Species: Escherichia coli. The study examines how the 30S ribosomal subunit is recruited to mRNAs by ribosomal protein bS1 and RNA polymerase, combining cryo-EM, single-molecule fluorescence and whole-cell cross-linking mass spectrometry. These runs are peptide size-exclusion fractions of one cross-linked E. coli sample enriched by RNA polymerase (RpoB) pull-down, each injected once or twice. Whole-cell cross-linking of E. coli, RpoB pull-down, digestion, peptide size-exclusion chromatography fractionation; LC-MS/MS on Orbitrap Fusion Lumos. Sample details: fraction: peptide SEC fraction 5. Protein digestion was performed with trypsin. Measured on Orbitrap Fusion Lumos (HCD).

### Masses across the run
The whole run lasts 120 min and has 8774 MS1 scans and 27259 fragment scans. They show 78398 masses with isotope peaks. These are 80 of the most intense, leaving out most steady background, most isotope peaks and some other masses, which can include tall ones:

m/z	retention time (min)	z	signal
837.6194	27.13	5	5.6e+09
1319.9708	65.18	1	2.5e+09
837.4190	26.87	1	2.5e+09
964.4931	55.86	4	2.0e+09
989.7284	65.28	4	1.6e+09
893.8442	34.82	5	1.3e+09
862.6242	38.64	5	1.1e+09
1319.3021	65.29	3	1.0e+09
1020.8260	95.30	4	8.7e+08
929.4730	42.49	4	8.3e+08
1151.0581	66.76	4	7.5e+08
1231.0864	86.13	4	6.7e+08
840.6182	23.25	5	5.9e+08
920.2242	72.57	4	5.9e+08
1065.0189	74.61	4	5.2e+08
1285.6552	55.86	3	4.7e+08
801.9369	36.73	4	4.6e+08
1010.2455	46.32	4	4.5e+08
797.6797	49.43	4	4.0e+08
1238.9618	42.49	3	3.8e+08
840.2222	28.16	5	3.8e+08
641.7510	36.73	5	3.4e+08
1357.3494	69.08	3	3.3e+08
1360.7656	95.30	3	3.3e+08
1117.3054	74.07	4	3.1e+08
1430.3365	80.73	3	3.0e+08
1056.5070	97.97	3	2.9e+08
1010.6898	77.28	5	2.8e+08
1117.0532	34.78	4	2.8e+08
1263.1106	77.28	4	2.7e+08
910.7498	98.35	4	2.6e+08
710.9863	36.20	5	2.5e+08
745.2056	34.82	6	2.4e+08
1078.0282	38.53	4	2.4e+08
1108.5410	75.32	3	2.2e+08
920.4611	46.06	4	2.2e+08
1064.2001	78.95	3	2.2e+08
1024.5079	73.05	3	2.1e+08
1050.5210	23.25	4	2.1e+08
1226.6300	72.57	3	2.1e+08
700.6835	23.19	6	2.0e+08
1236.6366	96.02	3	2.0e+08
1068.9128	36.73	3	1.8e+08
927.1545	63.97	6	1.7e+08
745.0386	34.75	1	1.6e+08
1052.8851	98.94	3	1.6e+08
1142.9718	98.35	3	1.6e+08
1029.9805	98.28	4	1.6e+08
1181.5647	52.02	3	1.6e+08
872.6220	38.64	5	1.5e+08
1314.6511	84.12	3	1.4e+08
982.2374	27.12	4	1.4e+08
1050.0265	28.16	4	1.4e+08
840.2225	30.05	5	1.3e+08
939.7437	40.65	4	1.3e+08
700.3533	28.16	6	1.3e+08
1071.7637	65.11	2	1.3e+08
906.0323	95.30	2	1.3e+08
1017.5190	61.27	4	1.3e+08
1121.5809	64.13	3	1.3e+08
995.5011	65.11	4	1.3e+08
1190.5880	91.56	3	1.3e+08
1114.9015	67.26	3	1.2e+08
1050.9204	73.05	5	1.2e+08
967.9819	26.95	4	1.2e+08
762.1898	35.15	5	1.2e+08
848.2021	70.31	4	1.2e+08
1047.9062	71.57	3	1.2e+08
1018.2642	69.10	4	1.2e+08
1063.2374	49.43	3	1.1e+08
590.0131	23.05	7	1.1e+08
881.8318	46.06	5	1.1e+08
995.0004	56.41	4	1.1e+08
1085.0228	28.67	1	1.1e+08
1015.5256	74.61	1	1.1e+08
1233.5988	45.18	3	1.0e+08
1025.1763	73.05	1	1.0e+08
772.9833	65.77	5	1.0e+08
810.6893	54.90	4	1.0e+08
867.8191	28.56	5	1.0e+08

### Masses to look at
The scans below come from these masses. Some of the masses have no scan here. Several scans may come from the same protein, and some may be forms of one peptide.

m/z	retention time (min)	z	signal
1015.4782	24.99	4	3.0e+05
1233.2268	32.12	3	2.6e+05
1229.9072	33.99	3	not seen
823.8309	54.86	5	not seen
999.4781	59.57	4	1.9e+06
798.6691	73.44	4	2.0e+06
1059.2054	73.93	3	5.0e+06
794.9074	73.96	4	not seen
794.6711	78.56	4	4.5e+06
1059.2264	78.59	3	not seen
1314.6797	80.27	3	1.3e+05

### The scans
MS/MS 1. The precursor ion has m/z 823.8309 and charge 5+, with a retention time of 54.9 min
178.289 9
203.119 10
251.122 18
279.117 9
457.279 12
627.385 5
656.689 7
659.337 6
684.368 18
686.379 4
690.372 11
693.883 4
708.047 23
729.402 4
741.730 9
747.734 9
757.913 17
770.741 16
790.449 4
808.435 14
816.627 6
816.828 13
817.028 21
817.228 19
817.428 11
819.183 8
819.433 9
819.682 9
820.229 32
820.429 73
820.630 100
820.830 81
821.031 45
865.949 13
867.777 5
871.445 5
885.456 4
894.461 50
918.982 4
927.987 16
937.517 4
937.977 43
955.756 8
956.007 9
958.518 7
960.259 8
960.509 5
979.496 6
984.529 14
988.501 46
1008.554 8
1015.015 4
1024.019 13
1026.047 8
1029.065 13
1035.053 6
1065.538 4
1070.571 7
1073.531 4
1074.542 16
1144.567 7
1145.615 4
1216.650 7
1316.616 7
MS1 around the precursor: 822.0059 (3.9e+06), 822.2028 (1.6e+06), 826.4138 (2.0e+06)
Sequences that fit: {"FMAQMLTHIAGDKPVTILTATSGDTGAAVAHAFYGLPNVK": "almost certain"}
From: Threonine synthase (thrC, P00934)
Peak labels:
178.289 9 unassigned
203.119 10 unassigned
251.122 18 a2
279.117 9 b2
457.279 12 y4
627.385 5 y6
656.689 7 b18+++
659.337 6 y20+++
684.368 18 unassigned
686.379 4 unassigned
690.372 11 b19+++
693.883 4 y13++
708.047 23 unassigned
729.402 4 y14++
741.730 9 unassigned
747.734 9 b21+++
757.913 17 y15++
770.741 16 unassigned
790.449 4 y7
808.435 14 y16++
816.627 6 unassigned
816.828 13 unassigned
817.028 21 unassigned
817.228 19 unassigned
817.428 11 unassigned
819.183 8 unassigned
819.433 9 unassigned
819.682 9 unassigned
820.229 32 precursor-H2O^5
820.429 73 precursor-NH3^5
820.630 100 precursor-NH3^5 isotope
820.830 81 precursor-NH3^5 2nd isotope
821.031 45 precursor-NH3^5 3rd isotope
865.949 13 y17++
867.777 5 b25+++
871.445 5 b16++
885.456 4 y18-H2O++
894.461 50 y18++
918.982 4 b17-H2O++
927.987 16 b17++
937.517 4 y8
937.977 43 y19++
955.756 8 unassigned
956.007 9 unassigned
958.518 7 unassigned
960.259 8 unassigned
960.509 5 unassigned
979.496 6 y20-H2O++
984.529 14 b18++
988.501 46 y20++
1008.554 8 y9
1015.015 4 y21-H2O++
1024.019 13 y21++
1026.047 8 b19-H2O++
1029.065 13 unassigned
1035.053 6 b19++
1065.538 4 y22-H2O++
1070.571 7 b20++
1073.531 4 b9
1074.542 16 y22++
1144.567 7 b10
1145.615 4 y10
1216.650 7 y11
1316.616 7 b12

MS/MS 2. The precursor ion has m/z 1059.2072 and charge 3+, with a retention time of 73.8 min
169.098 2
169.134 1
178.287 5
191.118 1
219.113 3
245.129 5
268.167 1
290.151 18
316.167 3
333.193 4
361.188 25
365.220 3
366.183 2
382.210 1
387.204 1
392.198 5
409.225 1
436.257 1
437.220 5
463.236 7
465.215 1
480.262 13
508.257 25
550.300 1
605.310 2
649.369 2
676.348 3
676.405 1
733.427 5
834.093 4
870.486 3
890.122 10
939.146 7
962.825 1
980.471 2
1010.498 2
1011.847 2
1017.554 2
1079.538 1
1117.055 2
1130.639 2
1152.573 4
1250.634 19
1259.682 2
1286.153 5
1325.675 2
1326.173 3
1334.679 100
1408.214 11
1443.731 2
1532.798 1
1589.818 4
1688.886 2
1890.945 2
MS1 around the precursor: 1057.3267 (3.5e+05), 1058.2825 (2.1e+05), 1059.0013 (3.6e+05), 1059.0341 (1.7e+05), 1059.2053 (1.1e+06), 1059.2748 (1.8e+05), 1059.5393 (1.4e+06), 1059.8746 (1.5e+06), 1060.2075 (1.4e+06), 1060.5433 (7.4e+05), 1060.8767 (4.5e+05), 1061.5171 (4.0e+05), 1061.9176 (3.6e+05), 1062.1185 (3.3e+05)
Sequences that fit: {"AAFAFPAPVANVESDVGC[+57.0215]LELFHGPTLAFK": "almost certain"}
From: Threonine synthase (thrC, P00934)
Peak labels:
169.098 2 PA internal
169.134 1 unassigned
178.287 5 unassigned
191.118 1 AF-CO internal
219.113 3 AF internal
245.129 5 FP internal
268.167 1 APV internal
290.151 18 b3
316.167 3 AFP internal
333.193 4 a4
361.188 25 b4
365.220 3 y3
366.183 2 FAF internal
382.210 1 PVAN internal
387.204 1 AFPA internal
392.198 5 unassigned
409.225 1 unassigned
436.257 1 PAPVA internal
437.220 5 AFAF internal
463.236 7 FAFP internal
465.215 1 unassigned
480.262 13 a5
508.257 25 b5
550.300 1 PAPVAN internal
605.310 2 b6
649.369 2 unassigned
676.348 3 b7
676.405 1 y6
733.427 5 y7
834.093 4 unassigned
870.486 3 y8
890.122 10 unassigned
939.146 7 unassigned
962.825 1 y27+++
980.471 2 unassigned
1010.498 2 y18++
1011.847 2 y28+++
1017.554 2 y9
1079.538 1 unassigned
1117.055 2 y20++
1130.639 2 y10
1152.573 4 y21++
1250.634 19 y23++
1259.682 2 y11
1286.153 5 y24++
1325.675 2 y25-H2O++
1326.173 3 y25-NH3++
1334.679 100 y25++
1408.214 11 y26++
1443.731 2 y27++
1532.798 1 y13
1589.818 4 y14
1688.886 2 y15
1890.945 2 y17

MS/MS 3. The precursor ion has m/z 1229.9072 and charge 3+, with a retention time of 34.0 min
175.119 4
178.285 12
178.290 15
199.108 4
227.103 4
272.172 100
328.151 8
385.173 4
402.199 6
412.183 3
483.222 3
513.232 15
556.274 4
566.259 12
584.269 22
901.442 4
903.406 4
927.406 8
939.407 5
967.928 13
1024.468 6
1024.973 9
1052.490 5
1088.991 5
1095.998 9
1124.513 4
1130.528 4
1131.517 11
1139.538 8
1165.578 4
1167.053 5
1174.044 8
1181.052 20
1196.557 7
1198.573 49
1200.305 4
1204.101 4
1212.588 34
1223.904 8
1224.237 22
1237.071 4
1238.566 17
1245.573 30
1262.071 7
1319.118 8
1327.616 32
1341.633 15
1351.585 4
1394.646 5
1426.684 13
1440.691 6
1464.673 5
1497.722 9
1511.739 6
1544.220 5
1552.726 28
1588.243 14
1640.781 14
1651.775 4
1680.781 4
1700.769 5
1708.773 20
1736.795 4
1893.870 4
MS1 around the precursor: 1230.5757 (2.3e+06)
Sequences that fit: {"TPEGQAPEEIIMDQHEEIE[+14.0157]AVEPEASAEQVDPR": "about even", "TPEGQAPEEIIMDQHEEIEAVE[+14.0157]PEASAEQVDPR": "less likely"}
Positional isomers that this scan does not fully resolve.
From: Protein GrpE (grpE, P09372), if the peptide is right
Peak labels (first sequence):
175.119 4 y1
178.285 12 unassigned
178.290 15 unassigned
199.108 4 b2
227.103 4 PE internal
272.172 100 y2
328.151 8 b3
385.173 4 b4
402.199 6 unassigned
412.183 3 PEGQ internal
483.222 3 PEGQA internal
513.232 15 b5
556.274 4 a6
566.259 12 b6-H2O
584.269 22 b6
901.442 4 y8
903.406 4 b16++
927.406 8 unassigned
939.407 5 b9
967.928 13 b17++
1024.468 6 b18++
1024.973 9 b18++ isotope
1052.490 5 b10
1088.991 5 unassigned
1095.998 9 b19++
1124.513 4 unassigned
1130.528 4 y20-NH3++
1131.517 11 b20++
1139.538 8 unassigned
1165.578 4 b11
1167.053 5 unassigned
1174.044 8 unassigned
1181.052 20 b21++
1196.557 7 y21++
1198.573 49 y11
1200.305 4 unassigned
1204.101 4 unassigned
1212.588 34 unassigned
1223.904 8 precursor-H2O+++
1224.237 22 precursor-NH3+++
1237.071 4 b22-NH3++
1238.566 17 unassigned
1245.573 30 b22++
1262.071 7 y22++
1319.118 8 unassigned
1327.616 32 y12
1341.633 15 unassigned
1351.585 4 unassigned
1394.646 5 unassigned
1426.684 13 y13
1440.691 6 unassigned
1464.673 5 b27-NH3++
1497.722 9 y14
1511.739 6 unassigned
1544.220 5 y27-NH3++
1552.726 28 y27++
1588.243 14 y28++
1640.781 14 y15
1651.775 4 unassigned
1680.781 4 y30++
1700.769 5 unassigned
1708.773 20 b31++
1736.795 4 y31-NH3++
1893.870 4 unassigned

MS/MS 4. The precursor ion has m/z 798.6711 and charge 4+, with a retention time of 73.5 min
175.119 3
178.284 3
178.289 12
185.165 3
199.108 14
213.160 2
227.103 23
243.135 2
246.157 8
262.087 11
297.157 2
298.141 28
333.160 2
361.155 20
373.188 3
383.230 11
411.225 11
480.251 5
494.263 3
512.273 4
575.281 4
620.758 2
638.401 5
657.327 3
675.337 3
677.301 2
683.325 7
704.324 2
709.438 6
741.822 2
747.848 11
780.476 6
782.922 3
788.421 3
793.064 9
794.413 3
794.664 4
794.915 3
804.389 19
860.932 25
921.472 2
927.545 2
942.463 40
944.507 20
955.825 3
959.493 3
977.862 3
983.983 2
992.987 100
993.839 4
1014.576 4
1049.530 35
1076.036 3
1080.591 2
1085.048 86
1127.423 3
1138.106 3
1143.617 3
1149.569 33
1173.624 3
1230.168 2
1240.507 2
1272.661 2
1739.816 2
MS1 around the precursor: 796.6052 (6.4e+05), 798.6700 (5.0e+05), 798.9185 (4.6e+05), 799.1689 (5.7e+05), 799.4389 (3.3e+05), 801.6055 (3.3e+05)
Sequences that fit: {"M[+15.9949]NVPFQLADSALDKLFLEESFAAGLHALK": "highly likely"}
From: Phosphoserine aminotransferase (serC, Q8XEA7)
Peak labels:
175.119 3 unassigned
178.284 3 unassigned
178.289 12 unassigned
185.165 3 unassigned
199.108 14 unassigned
213.160 2 unassigned
227.103 23 unassigned
243.135 2 unassigned
246.157 8 unassigned
262.087 11 b2
297.157 2 b3-CH4SO
298.141 28 unassigned
333.160 2 a3
361.155 20 b3
373.188 3 unassigned
383.230 11 unassigned
411.225 11 unassigned
480.251 5 unassigned
494.263 3 unassigned
512.273 4 unassigned
575.281 4 unassigned
620.758 2 unassigned
638.401 5 y6
657.327 3 unassigned
675.337 3 unassigned
677.301 2 unassigned
683.325 7 unassigned
704.324 2 unassigned
709.438 6 y7
741.822 2 unassigned
747.848 11 unassigned
780.476 6 y8
782.922 3 unassigned
788.421 3 unassigned
793.064 9 unassigned
794.413 3 precursor-NH3++++
794.664 4 precursor-NH3++++ isotope
794.915 3 precursor-NH3++++ 2nd isotope
804.389 19 unassigned
860.932 25 unassigned
921.472 2 unassigned
927.545 2 y9
942.463 40 unassigned
944.507 20 y26+++
955.825 3 unassigned
959.493 3 unassigned
977.862 3 unassigned
983.983 2 unassigned
992.987 100 unassigned
993.839 4 unassigned
1014.576 4 y10
1049.530 35 unassigned
1076.036 3 unassigned
1080.591 2 y20++
1085.048 86 unassigned
1127.423 3 unassigned
1138.106 3 y21++
1143.617 3 y11
1149.569 33 unassigned
1173.624 3 y22++
1230.168 2 y23++
1240.507 2 unassigned
1272.661 2 y12
1739.816 2 unassigned

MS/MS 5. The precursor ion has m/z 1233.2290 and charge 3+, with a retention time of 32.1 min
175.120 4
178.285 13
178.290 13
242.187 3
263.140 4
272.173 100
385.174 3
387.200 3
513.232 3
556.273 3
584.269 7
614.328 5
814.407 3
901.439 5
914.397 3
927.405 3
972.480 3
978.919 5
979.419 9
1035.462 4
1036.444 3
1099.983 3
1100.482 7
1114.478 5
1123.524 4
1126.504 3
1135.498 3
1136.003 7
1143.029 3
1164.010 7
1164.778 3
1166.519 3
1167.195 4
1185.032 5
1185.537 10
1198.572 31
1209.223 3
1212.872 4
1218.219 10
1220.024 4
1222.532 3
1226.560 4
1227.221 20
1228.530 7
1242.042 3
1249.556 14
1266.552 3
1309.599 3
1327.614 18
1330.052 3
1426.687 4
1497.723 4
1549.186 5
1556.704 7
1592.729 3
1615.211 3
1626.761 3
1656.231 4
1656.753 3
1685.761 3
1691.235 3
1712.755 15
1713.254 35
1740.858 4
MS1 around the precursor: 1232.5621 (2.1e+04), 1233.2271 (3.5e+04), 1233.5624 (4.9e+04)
Sequences that fit: {"TPEGQAPEEIIMDQHEEIEAVEPEASAEQVDPR with an aluminium ion in place of three protons (+23.958 Da); the site is not settled": "highly likely"}
From: Protein GrpE (grpE, P09372)
Peak labels:
175.120 4 y1
178.285 13 unassigned
178.290 13 unassigned
242.187 3 unassigned
263.140 4 unassigned
272.173 100 y2
385.174 3 b4
387.200 3 y3
513.232 3 b5
556.273 3 a6
584.269 7 b6
614.328 5 y5
814.407 3 y7
901.439 5 y8
914.397 3 unassigned
927.405 3 unassigned
972.480 3 y9
978.919 5 unassigned
979.419 9 unassigned
1035.462 4 unassigned
1036.444 3 b18++
1099.983 3 unassigned
1100.482 7 unassigned
1114.478 5 unassigned
1123.524 4 y20-NH3++
1126.504 3 unassigned
1135.498 3 unassigned
1136.003 7 unassigned
1143.029 3 unassigned
1164.010 7 unassigned
1164.778 3 unassigned
1166.519 3 unassigned
1167.195 4 y31+++
1185.032 5 unassigned
1185.537 10 unassigned
1198.572 31 y11
1209.223 3 unassigned
1212.872 4 unassigned
1218.219 10 unassigned
1220.024 4 unassigned
1222.532 3 unassigned
1226.560 4 unassigned
1227.221 20 precursor-H2O+++
1228.530 7 unassigned
1242.042 3 b22-NH3++
1249.556 14 unassigned
1266.552 3 unassigned
1309.599 3 y12-H2O
1327.614 18 y12
1330.052 3 unassigned
1426.687 4 y13
1497.723 4 y14
1549.186 5 y27-NH3++
1556.704 7 unassigned
1592.729 3 unassigned
1615.211 3 unassigned
1626.761 3 y15
1656.231 4 b30++
1656.753 3 unassigned
1685.761 3 y30++
1691.235 3 unassigned
1712.755 15 unassigned
1713.254 35 unassigned
1740.858 4 unassigned

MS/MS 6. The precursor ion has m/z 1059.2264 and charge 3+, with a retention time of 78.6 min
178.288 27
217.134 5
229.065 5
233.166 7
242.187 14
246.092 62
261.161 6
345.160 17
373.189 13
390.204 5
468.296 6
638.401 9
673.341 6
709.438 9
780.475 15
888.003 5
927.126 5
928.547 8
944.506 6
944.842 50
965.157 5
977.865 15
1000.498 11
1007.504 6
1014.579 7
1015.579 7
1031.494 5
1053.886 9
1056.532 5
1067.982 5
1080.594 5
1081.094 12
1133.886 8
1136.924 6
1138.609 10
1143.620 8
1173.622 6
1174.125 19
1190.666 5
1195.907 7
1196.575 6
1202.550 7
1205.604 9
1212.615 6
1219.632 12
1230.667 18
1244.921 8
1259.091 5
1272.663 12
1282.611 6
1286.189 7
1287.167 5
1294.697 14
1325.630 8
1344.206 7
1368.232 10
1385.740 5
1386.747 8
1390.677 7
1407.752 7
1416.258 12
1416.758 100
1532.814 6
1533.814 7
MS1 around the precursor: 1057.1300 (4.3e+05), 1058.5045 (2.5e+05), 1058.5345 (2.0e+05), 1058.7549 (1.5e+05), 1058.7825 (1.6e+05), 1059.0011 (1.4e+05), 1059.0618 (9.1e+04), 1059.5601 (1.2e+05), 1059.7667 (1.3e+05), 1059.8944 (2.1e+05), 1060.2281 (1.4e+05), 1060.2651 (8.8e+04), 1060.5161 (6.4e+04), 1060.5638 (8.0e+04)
Relative to scan 4, the neutral mass is about 16.00 Da lighter. Shared peaks include that scan's y7, y8, y10, y11, y12, y20++, y22++ and y26+++. Shifted by that mass: that scan's b2 to 246.09, b3 to 345.16.
Sequences that fit: {"MNVPFQLADSALDKLFLEESFAAGLHALK": "highly likely"}
From: Phosphoserine aminotransferase (serC, Q8XEA7)
Peak labels:
178.288 27 unassigned
217.134 5 unassigned
229.065 5 b2-NH3
233.166 7 unassigned
242.187 14 y2-H2O
246.092 62 b2
261.161 6 unassigned
345.160 17 b3
373.189 13 PFQ internal
390.204 5 FLE internal
468.296 6 y4
638.401 9 y6
673.341 6 unassigned
709.438 9 y7
780.475 15 y8
888.003 5 unassigned
927.126 5 unassigned
928.547 8 unassigned
944.506 6 y26+++
944.842 50 unassigned
965.157 5 unassigned
977.865 15 unassigned
1000.498 11 unassigned
1007.504 6 unassigned
1014.579 7 y10
1015.579 7 y10 isotope
1031.494 5 unassigned
1053.886 9 unassigned
1056.532 5 unassigned
1067.982 5 unassigned
1080.594 5 y20++
1081.094 12 unassigned
1133.886 8 unassigned
1136.924 6 unassigned
1138.609 10 unassigned
1143.620 8 y11
1173.622 6 y22++
1174.125 19 unassigned
1190.666 5 unassigned
1195.907 7 unassigned
1196.575 6 unassigned
1202.550 7 unassigned
1205.604 9 unassigned
1212.615 6 unassigned
1219.632 12 unassigned
1230.667 18 unassigned
1244.921 8 unassigned
1259.091 5 unassigned
1272.663 12 y12
1282.611 6 unassigned
1286.189 7 unassigned
1287.167 5 unassigned
1294.697 14 unassigned
1325.630 8 unassigned
1344.206 7 unassigned
1368.232 10 unassigned
1385.740 5 y13
1386.747 8 y13 isotope
1390.677 7 unassigned
1407.752 7 y26-NH3++
1416.258 12 y26++
1416.758 100 unassigned
1532.814 6 y14
1533.814 7 y14 isotope

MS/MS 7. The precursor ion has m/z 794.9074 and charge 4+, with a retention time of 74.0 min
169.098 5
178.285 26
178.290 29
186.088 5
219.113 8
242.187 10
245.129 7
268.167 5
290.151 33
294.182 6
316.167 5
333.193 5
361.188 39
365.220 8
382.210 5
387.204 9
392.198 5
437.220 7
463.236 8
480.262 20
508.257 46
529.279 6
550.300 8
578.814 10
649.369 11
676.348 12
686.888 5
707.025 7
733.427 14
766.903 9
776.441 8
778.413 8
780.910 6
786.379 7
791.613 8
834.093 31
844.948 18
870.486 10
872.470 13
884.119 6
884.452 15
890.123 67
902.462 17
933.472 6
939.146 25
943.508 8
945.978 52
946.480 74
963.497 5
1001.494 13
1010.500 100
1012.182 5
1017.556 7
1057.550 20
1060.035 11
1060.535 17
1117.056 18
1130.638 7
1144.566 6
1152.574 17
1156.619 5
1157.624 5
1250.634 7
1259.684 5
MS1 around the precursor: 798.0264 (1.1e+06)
Sequences that fit: {"AAFAFPAPVANVESDVGC[+57.0215]LELFHGPTLAFK picked at isotope +1": "almost certain"}
From: Threonine synthase (thrC, P00934)
Peak labels:
169.098 5 PA internal
178.285 26 unassigned
178.290 29 unassigned
186.088 5 AN internal
219.113 8 AF internal
242.187 10 unassigned
245.129 7 FP internal
268.167 5 APV internal
290.151 33 b3
294.182 6 y2
316.167 5 AFP internal
333.193 5 a4
361.188 39 b4
365.220 8 y3
382.210 5 PVAN internal
387.204 9 AFPA internal
392.198 5 unassigned
437.220 7 AFAF internal
463.236 8 FAFP internal
480.262 20 a5
508.257 46 b5
529.279 6 unassigned
550.300 8 PAPVAN internal
578.814 10 unassigned
649.369 11 unassigned
676.348 12 b7
686.888 5 y12++
707.025 7 y19+++
733.427 14 y7
766.903 9 y13++
776.441 8 unassigned
778.413 8 unassigned
780.910 6 unassigned
786.379 7 unassigned
791.613 8 unassigned
834.093 31 y23+++
844.948 18 y15++
870.486 10 y8
872.470 13 b9
884.119 6 unassigned
884.452 15 unassigned
890.123 67 y25+++
902.462 17 y16++
933.472 6 unassigned
939.146 25 y26+++
943.508 8 b10
945.978 52 y17++
946.480 74 y17++ isotope
963.497 5 unassigned
1001.494 13 y18-H2O++
1010.500 100 y18++
1012.182 5 unassigned
1017.556 7 y9
1057.550 20 b11
1060.035 11 y19++
1060.535 17 y19++ isotope
1117.056 18 y20++
1130.638 7 y10
1144.566 6 unassigned
1152.574 17 y21++
1156.619 5 b12
1157.624 5 b12 isotope
1250.634 7 y23++
1259.684 5 y11

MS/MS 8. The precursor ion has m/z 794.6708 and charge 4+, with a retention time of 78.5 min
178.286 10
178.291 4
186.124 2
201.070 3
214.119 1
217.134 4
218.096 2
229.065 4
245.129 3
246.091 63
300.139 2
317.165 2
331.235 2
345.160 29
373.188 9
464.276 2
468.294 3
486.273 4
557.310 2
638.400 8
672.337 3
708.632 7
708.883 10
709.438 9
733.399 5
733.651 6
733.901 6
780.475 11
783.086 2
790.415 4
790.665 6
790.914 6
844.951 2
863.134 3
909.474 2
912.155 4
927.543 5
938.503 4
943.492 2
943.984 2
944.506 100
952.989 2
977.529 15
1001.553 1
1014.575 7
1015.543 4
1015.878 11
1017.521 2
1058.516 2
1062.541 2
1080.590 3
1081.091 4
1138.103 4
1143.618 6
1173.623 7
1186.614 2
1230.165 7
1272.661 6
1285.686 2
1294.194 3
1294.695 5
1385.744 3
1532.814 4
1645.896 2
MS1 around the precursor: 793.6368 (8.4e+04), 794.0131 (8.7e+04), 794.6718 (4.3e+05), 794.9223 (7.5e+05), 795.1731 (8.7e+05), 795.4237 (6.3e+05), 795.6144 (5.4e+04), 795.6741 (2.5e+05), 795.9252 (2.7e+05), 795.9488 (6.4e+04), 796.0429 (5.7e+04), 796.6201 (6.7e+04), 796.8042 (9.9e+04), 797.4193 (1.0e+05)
The same neutral mass as scan 6, in a different charge state and at about the same time. Shared peaks include scan 6's y10, y11, y12, y13, y14, y20++, y22++ and y26+++.
Sequences that fit: {"MNVPFQLADSALDKLFLEESFAAGLHALK": "almost certain"}
From: Phosphoserine aminotransferase (serC, Q8XEA7)
Peak labels:
178.286 10 unassigned
178.291 4 unassigned
186.124 2 NV-CO internal
201.070 3 unassigned
214.119 1 NV internal
217.134 4 PF-CO internal
218.096 2 a2
229.065 4 b2-NH3
245.129 3 PF internal
246.091 63 b2
300.139 2 unassigned
317.165 2 a3
331.235 2 y3
345.160 29 b3
373.188 9 PFQ internal
464.276 2 y9++
468.294 3 y4
486.273 4 PFQL internal
557.310 2 PFQLA internal
638.400 8 y6
672.337 3 PFQLAD internal
708.632 7 y26++++
708.883 10 y26++++ isotope
709.438 9 y7
733.399 5 y27++++
733.651 6 y27++++ isotope
733.901 6 y27++++ 2nd isotope
780.475 11 y8
783.086 2 unassigned
790.415 4 precursor-NH3++++
790.665 6 precursor-NH3++++ isotope
790.914 6 precursor-NH3++++ 2nd isotope
844.951 2 unassigned
863.134 3 y24+++
909.474 2 unassigned
912.155 4 y25+++
927.543 5 y9
938.503 4 unassigned
943.492 2 b17-H2O++
943.984 2 b17-NH3++
944.506 100 y26+++
952.989 2 unassigned
977.529 15 y27+++
1001.553 1 y18++
1014.575 7 y10
1015.543 4 y28+++
1015.878 11 y28+++ isotope
1017.521 2 unassigned
1058.516 2 unassigned
1062.541 2 unassigned
1080.590 3 y20++
1081.091 4 y20++ isotope
1138.103 4 y21++
1143.618 6 y11
1173.623 7 y22++
1186.614 2 unassigned
1230.165 7 y23++
1272.661 6 y12
1285.686 2 y24-NH3++
1294.194 3 y24++
1294.695 5 y24++ isotope
1385.744 3 y13
1532.814 4 y14
1645.896 2 y15

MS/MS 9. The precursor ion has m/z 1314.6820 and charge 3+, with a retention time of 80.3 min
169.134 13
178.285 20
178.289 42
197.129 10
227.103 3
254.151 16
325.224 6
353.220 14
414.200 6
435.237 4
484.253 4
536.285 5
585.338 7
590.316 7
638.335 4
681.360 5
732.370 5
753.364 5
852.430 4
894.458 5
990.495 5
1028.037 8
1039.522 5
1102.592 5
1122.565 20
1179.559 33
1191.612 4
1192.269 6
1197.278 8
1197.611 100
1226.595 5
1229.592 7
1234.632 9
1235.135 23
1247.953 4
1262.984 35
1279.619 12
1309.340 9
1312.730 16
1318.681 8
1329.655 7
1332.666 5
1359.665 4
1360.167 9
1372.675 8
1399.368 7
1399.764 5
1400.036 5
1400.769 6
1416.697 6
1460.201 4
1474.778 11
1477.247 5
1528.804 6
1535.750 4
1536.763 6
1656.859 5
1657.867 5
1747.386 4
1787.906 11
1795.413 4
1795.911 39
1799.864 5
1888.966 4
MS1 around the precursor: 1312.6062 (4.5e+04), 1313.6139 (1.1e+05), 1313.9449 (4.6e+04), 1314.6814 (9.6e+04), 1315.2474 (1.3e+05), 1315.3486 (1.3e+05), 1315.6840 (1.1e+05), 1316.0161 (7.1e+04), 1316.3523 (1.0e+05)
Sequences that fit: {"GVPVPPGC[+57.0215]LIDVNGVPTTNPAVMQESPLGSLLTFAEHK": "highly likely"}
From: Hydroxycarboxylate dehydrogenase B (hcxB, P58409)
Peak labels:
169.134 13 unassigned
178.285 20 unassigned
178.289 42 unassigned
197.129 10 unassigned
227.103 3 unassigned
254.151 16 b3
325.224 6 a4
353.220 14 b4
414.200 6 unassigned
435.237 4 unassigned
484.253 4 y4
536.285 5 unassigned
585.338 7 unassigned
590.316 7 unassigned
638.335 4 unassigned
681.360 5 unassigned
732.370 5 y6
753.364 5 unassigned
852.430 4 unassigned
894.458 5 y16++
990.495 5 unassigned
1028.037 8 y19++
1039.522 5 unassigned
1102.592 5 y10
1122.565 20 unassigned
1179.559 33 unassigned
1191.612 4 unassigned
1192.269 6 unassigned
1197.278 8 unassigned
1197.611 100 unassigned
1226.595 5 unassigned
1229.592 7 unassigned
1234.632 9 y23++
1235.135 23 y23++ isotope
1247.953 4 unassigned
1262.984 35 unassigned
1279.619 12 unassigned
1309.340 9 unassigned
1312.730 16 y12
1318.681 8 b13
1329.655 7 unassigned
1332.666 5 unassigned
1359.665 4 unassigned
1360.167 9 unassigned
1372.675 8 unassigned
1399.368 7 unassigned
1399.764 5 y13
1400.036 5 unassigned
1400.769 6 y13 isotope
1416.697 6 unassigned
1460.201 4 unassigned
1474.778 11 b15
1477.247 5 unassigned
1528.804 6 y14
1535.750 4 unassigned
1536.763 6 unassigned
1656.859 5 y15
1657.867 5 y15 isotope
1747.386 4 unassigned
1787.906 11 y16
1795.413 4 y34++
1795.911 39 unassigned
1799.864 5 unassigned
1888.966 4 unassigned

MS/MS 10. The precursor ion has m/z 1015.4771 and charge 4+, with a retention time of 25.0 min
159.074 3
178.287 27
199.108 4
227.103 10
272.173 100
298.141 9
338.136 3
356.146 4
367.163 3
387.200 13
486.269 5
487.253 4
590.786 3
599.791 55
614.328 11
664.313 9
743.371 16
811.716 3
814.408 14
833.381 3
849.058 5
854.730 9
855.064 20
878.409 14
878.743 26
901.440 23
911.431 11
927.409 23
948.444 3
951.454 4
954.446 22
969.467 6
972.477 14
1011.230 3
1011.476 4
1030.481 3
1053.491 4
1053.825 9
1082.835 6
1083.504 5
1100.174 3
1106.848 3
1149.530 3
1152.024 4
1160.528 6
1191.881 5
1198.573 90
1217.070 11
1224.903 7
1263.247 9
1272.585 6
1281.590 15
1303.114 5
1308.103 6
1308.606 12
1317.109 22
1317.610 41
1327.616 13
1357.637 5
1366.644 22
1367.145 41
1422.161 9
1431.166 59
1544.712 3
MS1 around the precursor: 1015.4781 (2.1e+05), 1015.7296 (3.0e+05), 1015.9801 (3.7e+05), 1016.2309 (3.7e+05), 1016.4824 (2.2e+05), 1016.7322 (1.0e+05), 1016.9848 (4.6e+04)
Against scan 5, this peptide measures about 361.21 Da heavier. The peaks in common include that scan's y2, y3, y5, y7, y8, y9, y11 and y12. Shifted by that mass, divided by the ion's charge: scan 5's b18++ to 1217.07 (b21++ here).
Sequences that fit: {"EQKTPEGQAPEEIIMDQHEEIEAVEPEASAEQVDPR": "highly likely"}
From: Protein GrpE (grpE, P09372)
Peak labels:
159.074 3 unassigned
178.287 27 unassigned
199.108 4 TP internal
227.103 10 PE internal
272.173 100 y2
298.141 9 APE internal
338.136 3 PEE-H2O internal
356.146 4 PEE internal
367.163 3 unassigned
387.200 13 y3
486.269 5 y4
487.253 4 b4
590.786 3 y11-H2O++
599.791 55 y11++
614.328 11 y5
664.313 9 y12++
743.371 16 y6
811.716 3 b21+++
814.408 14 y7
833.381 3 unassigned
849.058 5 unassigned
854.730 9 b22+++
855.064 20 b22+++ isotope
878.409 14 b23+++
878.743 26 b23+++ isotope
901.440 23 y8
911.431 11 b24+++
927.409 23 unassigned
948.444 3 unassigned
951.454 4 b9-H2O
954.446 22 b25+++
969.467 6 b9
972.477 14 y9
1011.230 3 precursor-NH3++++
1011.476 4 precursor-NH3++++ isotope
1030.481 3 unassigned
1053.491 4 b28+++
1053.825 9 b28+++ isotope
1082.835 6 unassigned
1083.504 5 y10-H2O
1100.174 3 unassigned
1106.848 3 unassigned
1149.530 3 unassigned
1152.024 4 b20-NH3++
1160.528 6 b20++
1191.881 5 b32+++
1198.573 90 y11
1217.070 11 b21++
1224.903 7 b33+++
1263.247 9 b34+++
1272.585 6 b22-H2O++
1281.590 15 b22++
1303.114 5 unassigned
1308.103 6 b23-H2O++
1308.606 12 b23-NH3++
1317.109 22 b23++
1317.610 41 b23++ isotope
1327.616 13 y12
1357.637 5 b24-H2O++
1366.644 22 b24++
1367.145 41 b24++ isotope
1422.161 9 b25-H2O++
1431.166 59 b25++
1544.712 3 unassigned

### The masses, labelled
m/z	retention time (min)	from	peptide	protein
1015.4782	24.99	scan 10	EQKTPEGQAPEEIIMDQHEEIEAVEPEASAEQVDPR	grpE
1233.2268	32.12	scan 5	TPEGQAPEEIIMDQHEEIEAVEPEASAEQVDPR, carrying an aluminium ion in place of three protons (+23.958 Da) at an undetermined site	grpE
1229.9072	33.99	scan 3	TPEGQAPEEIIMDQHEEIE[+14.0157]AVEPEASAEQVDPR (uncertain)	grpE, if the peptide is right
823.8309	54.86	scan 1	FMAQMLTHIAGDKPVTILTATSGDTGAAVAHAFYGLPNVK	thrC
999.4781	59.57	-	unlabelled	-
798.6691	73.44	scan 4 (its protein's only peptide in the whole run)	M[+15.9949]NVPFQLADSALDKLFLEESFAAGLHALK	serC (rests on one peptide)
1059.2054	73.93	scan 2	AAFAFPAPVANVESDVGC[+57.0215]LELFHGPTLAFK	thrC
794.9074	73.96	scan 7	AAFAFPAPVANVESDVGC[+57.0215]LELFHGPTLAFK picked at isotope +1	thrC
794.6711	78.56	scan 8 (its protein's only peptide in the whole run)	MNVPFQLADSALDKLFLEESFAAGLHALK	serC (rests on one peptide)
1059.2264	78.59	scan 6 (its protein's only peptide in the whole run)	MNVPFQLADSALDKLFLEESFAAGLHALK	serC (rests on one peptide)
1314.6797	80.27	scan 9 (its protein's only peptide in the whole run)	GVPVPPGC[+57.0215]LIDVNGVPTTNPAVMQESPLGSLLTFAEHK	hcxB (rests on one peptide)

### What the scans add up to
- Scans 1, 2 and 7: 2 peptides of Threonine synthase (thrC, P00934). These scans cover residues 78-107 and 113-152 of its 428 residues.
- Scans 5 and 10: 2 peptides of Protein GrpE (grpE, P09372). These scans cover residues 5-40 of its 197 residues. Scan 3 may belong here too.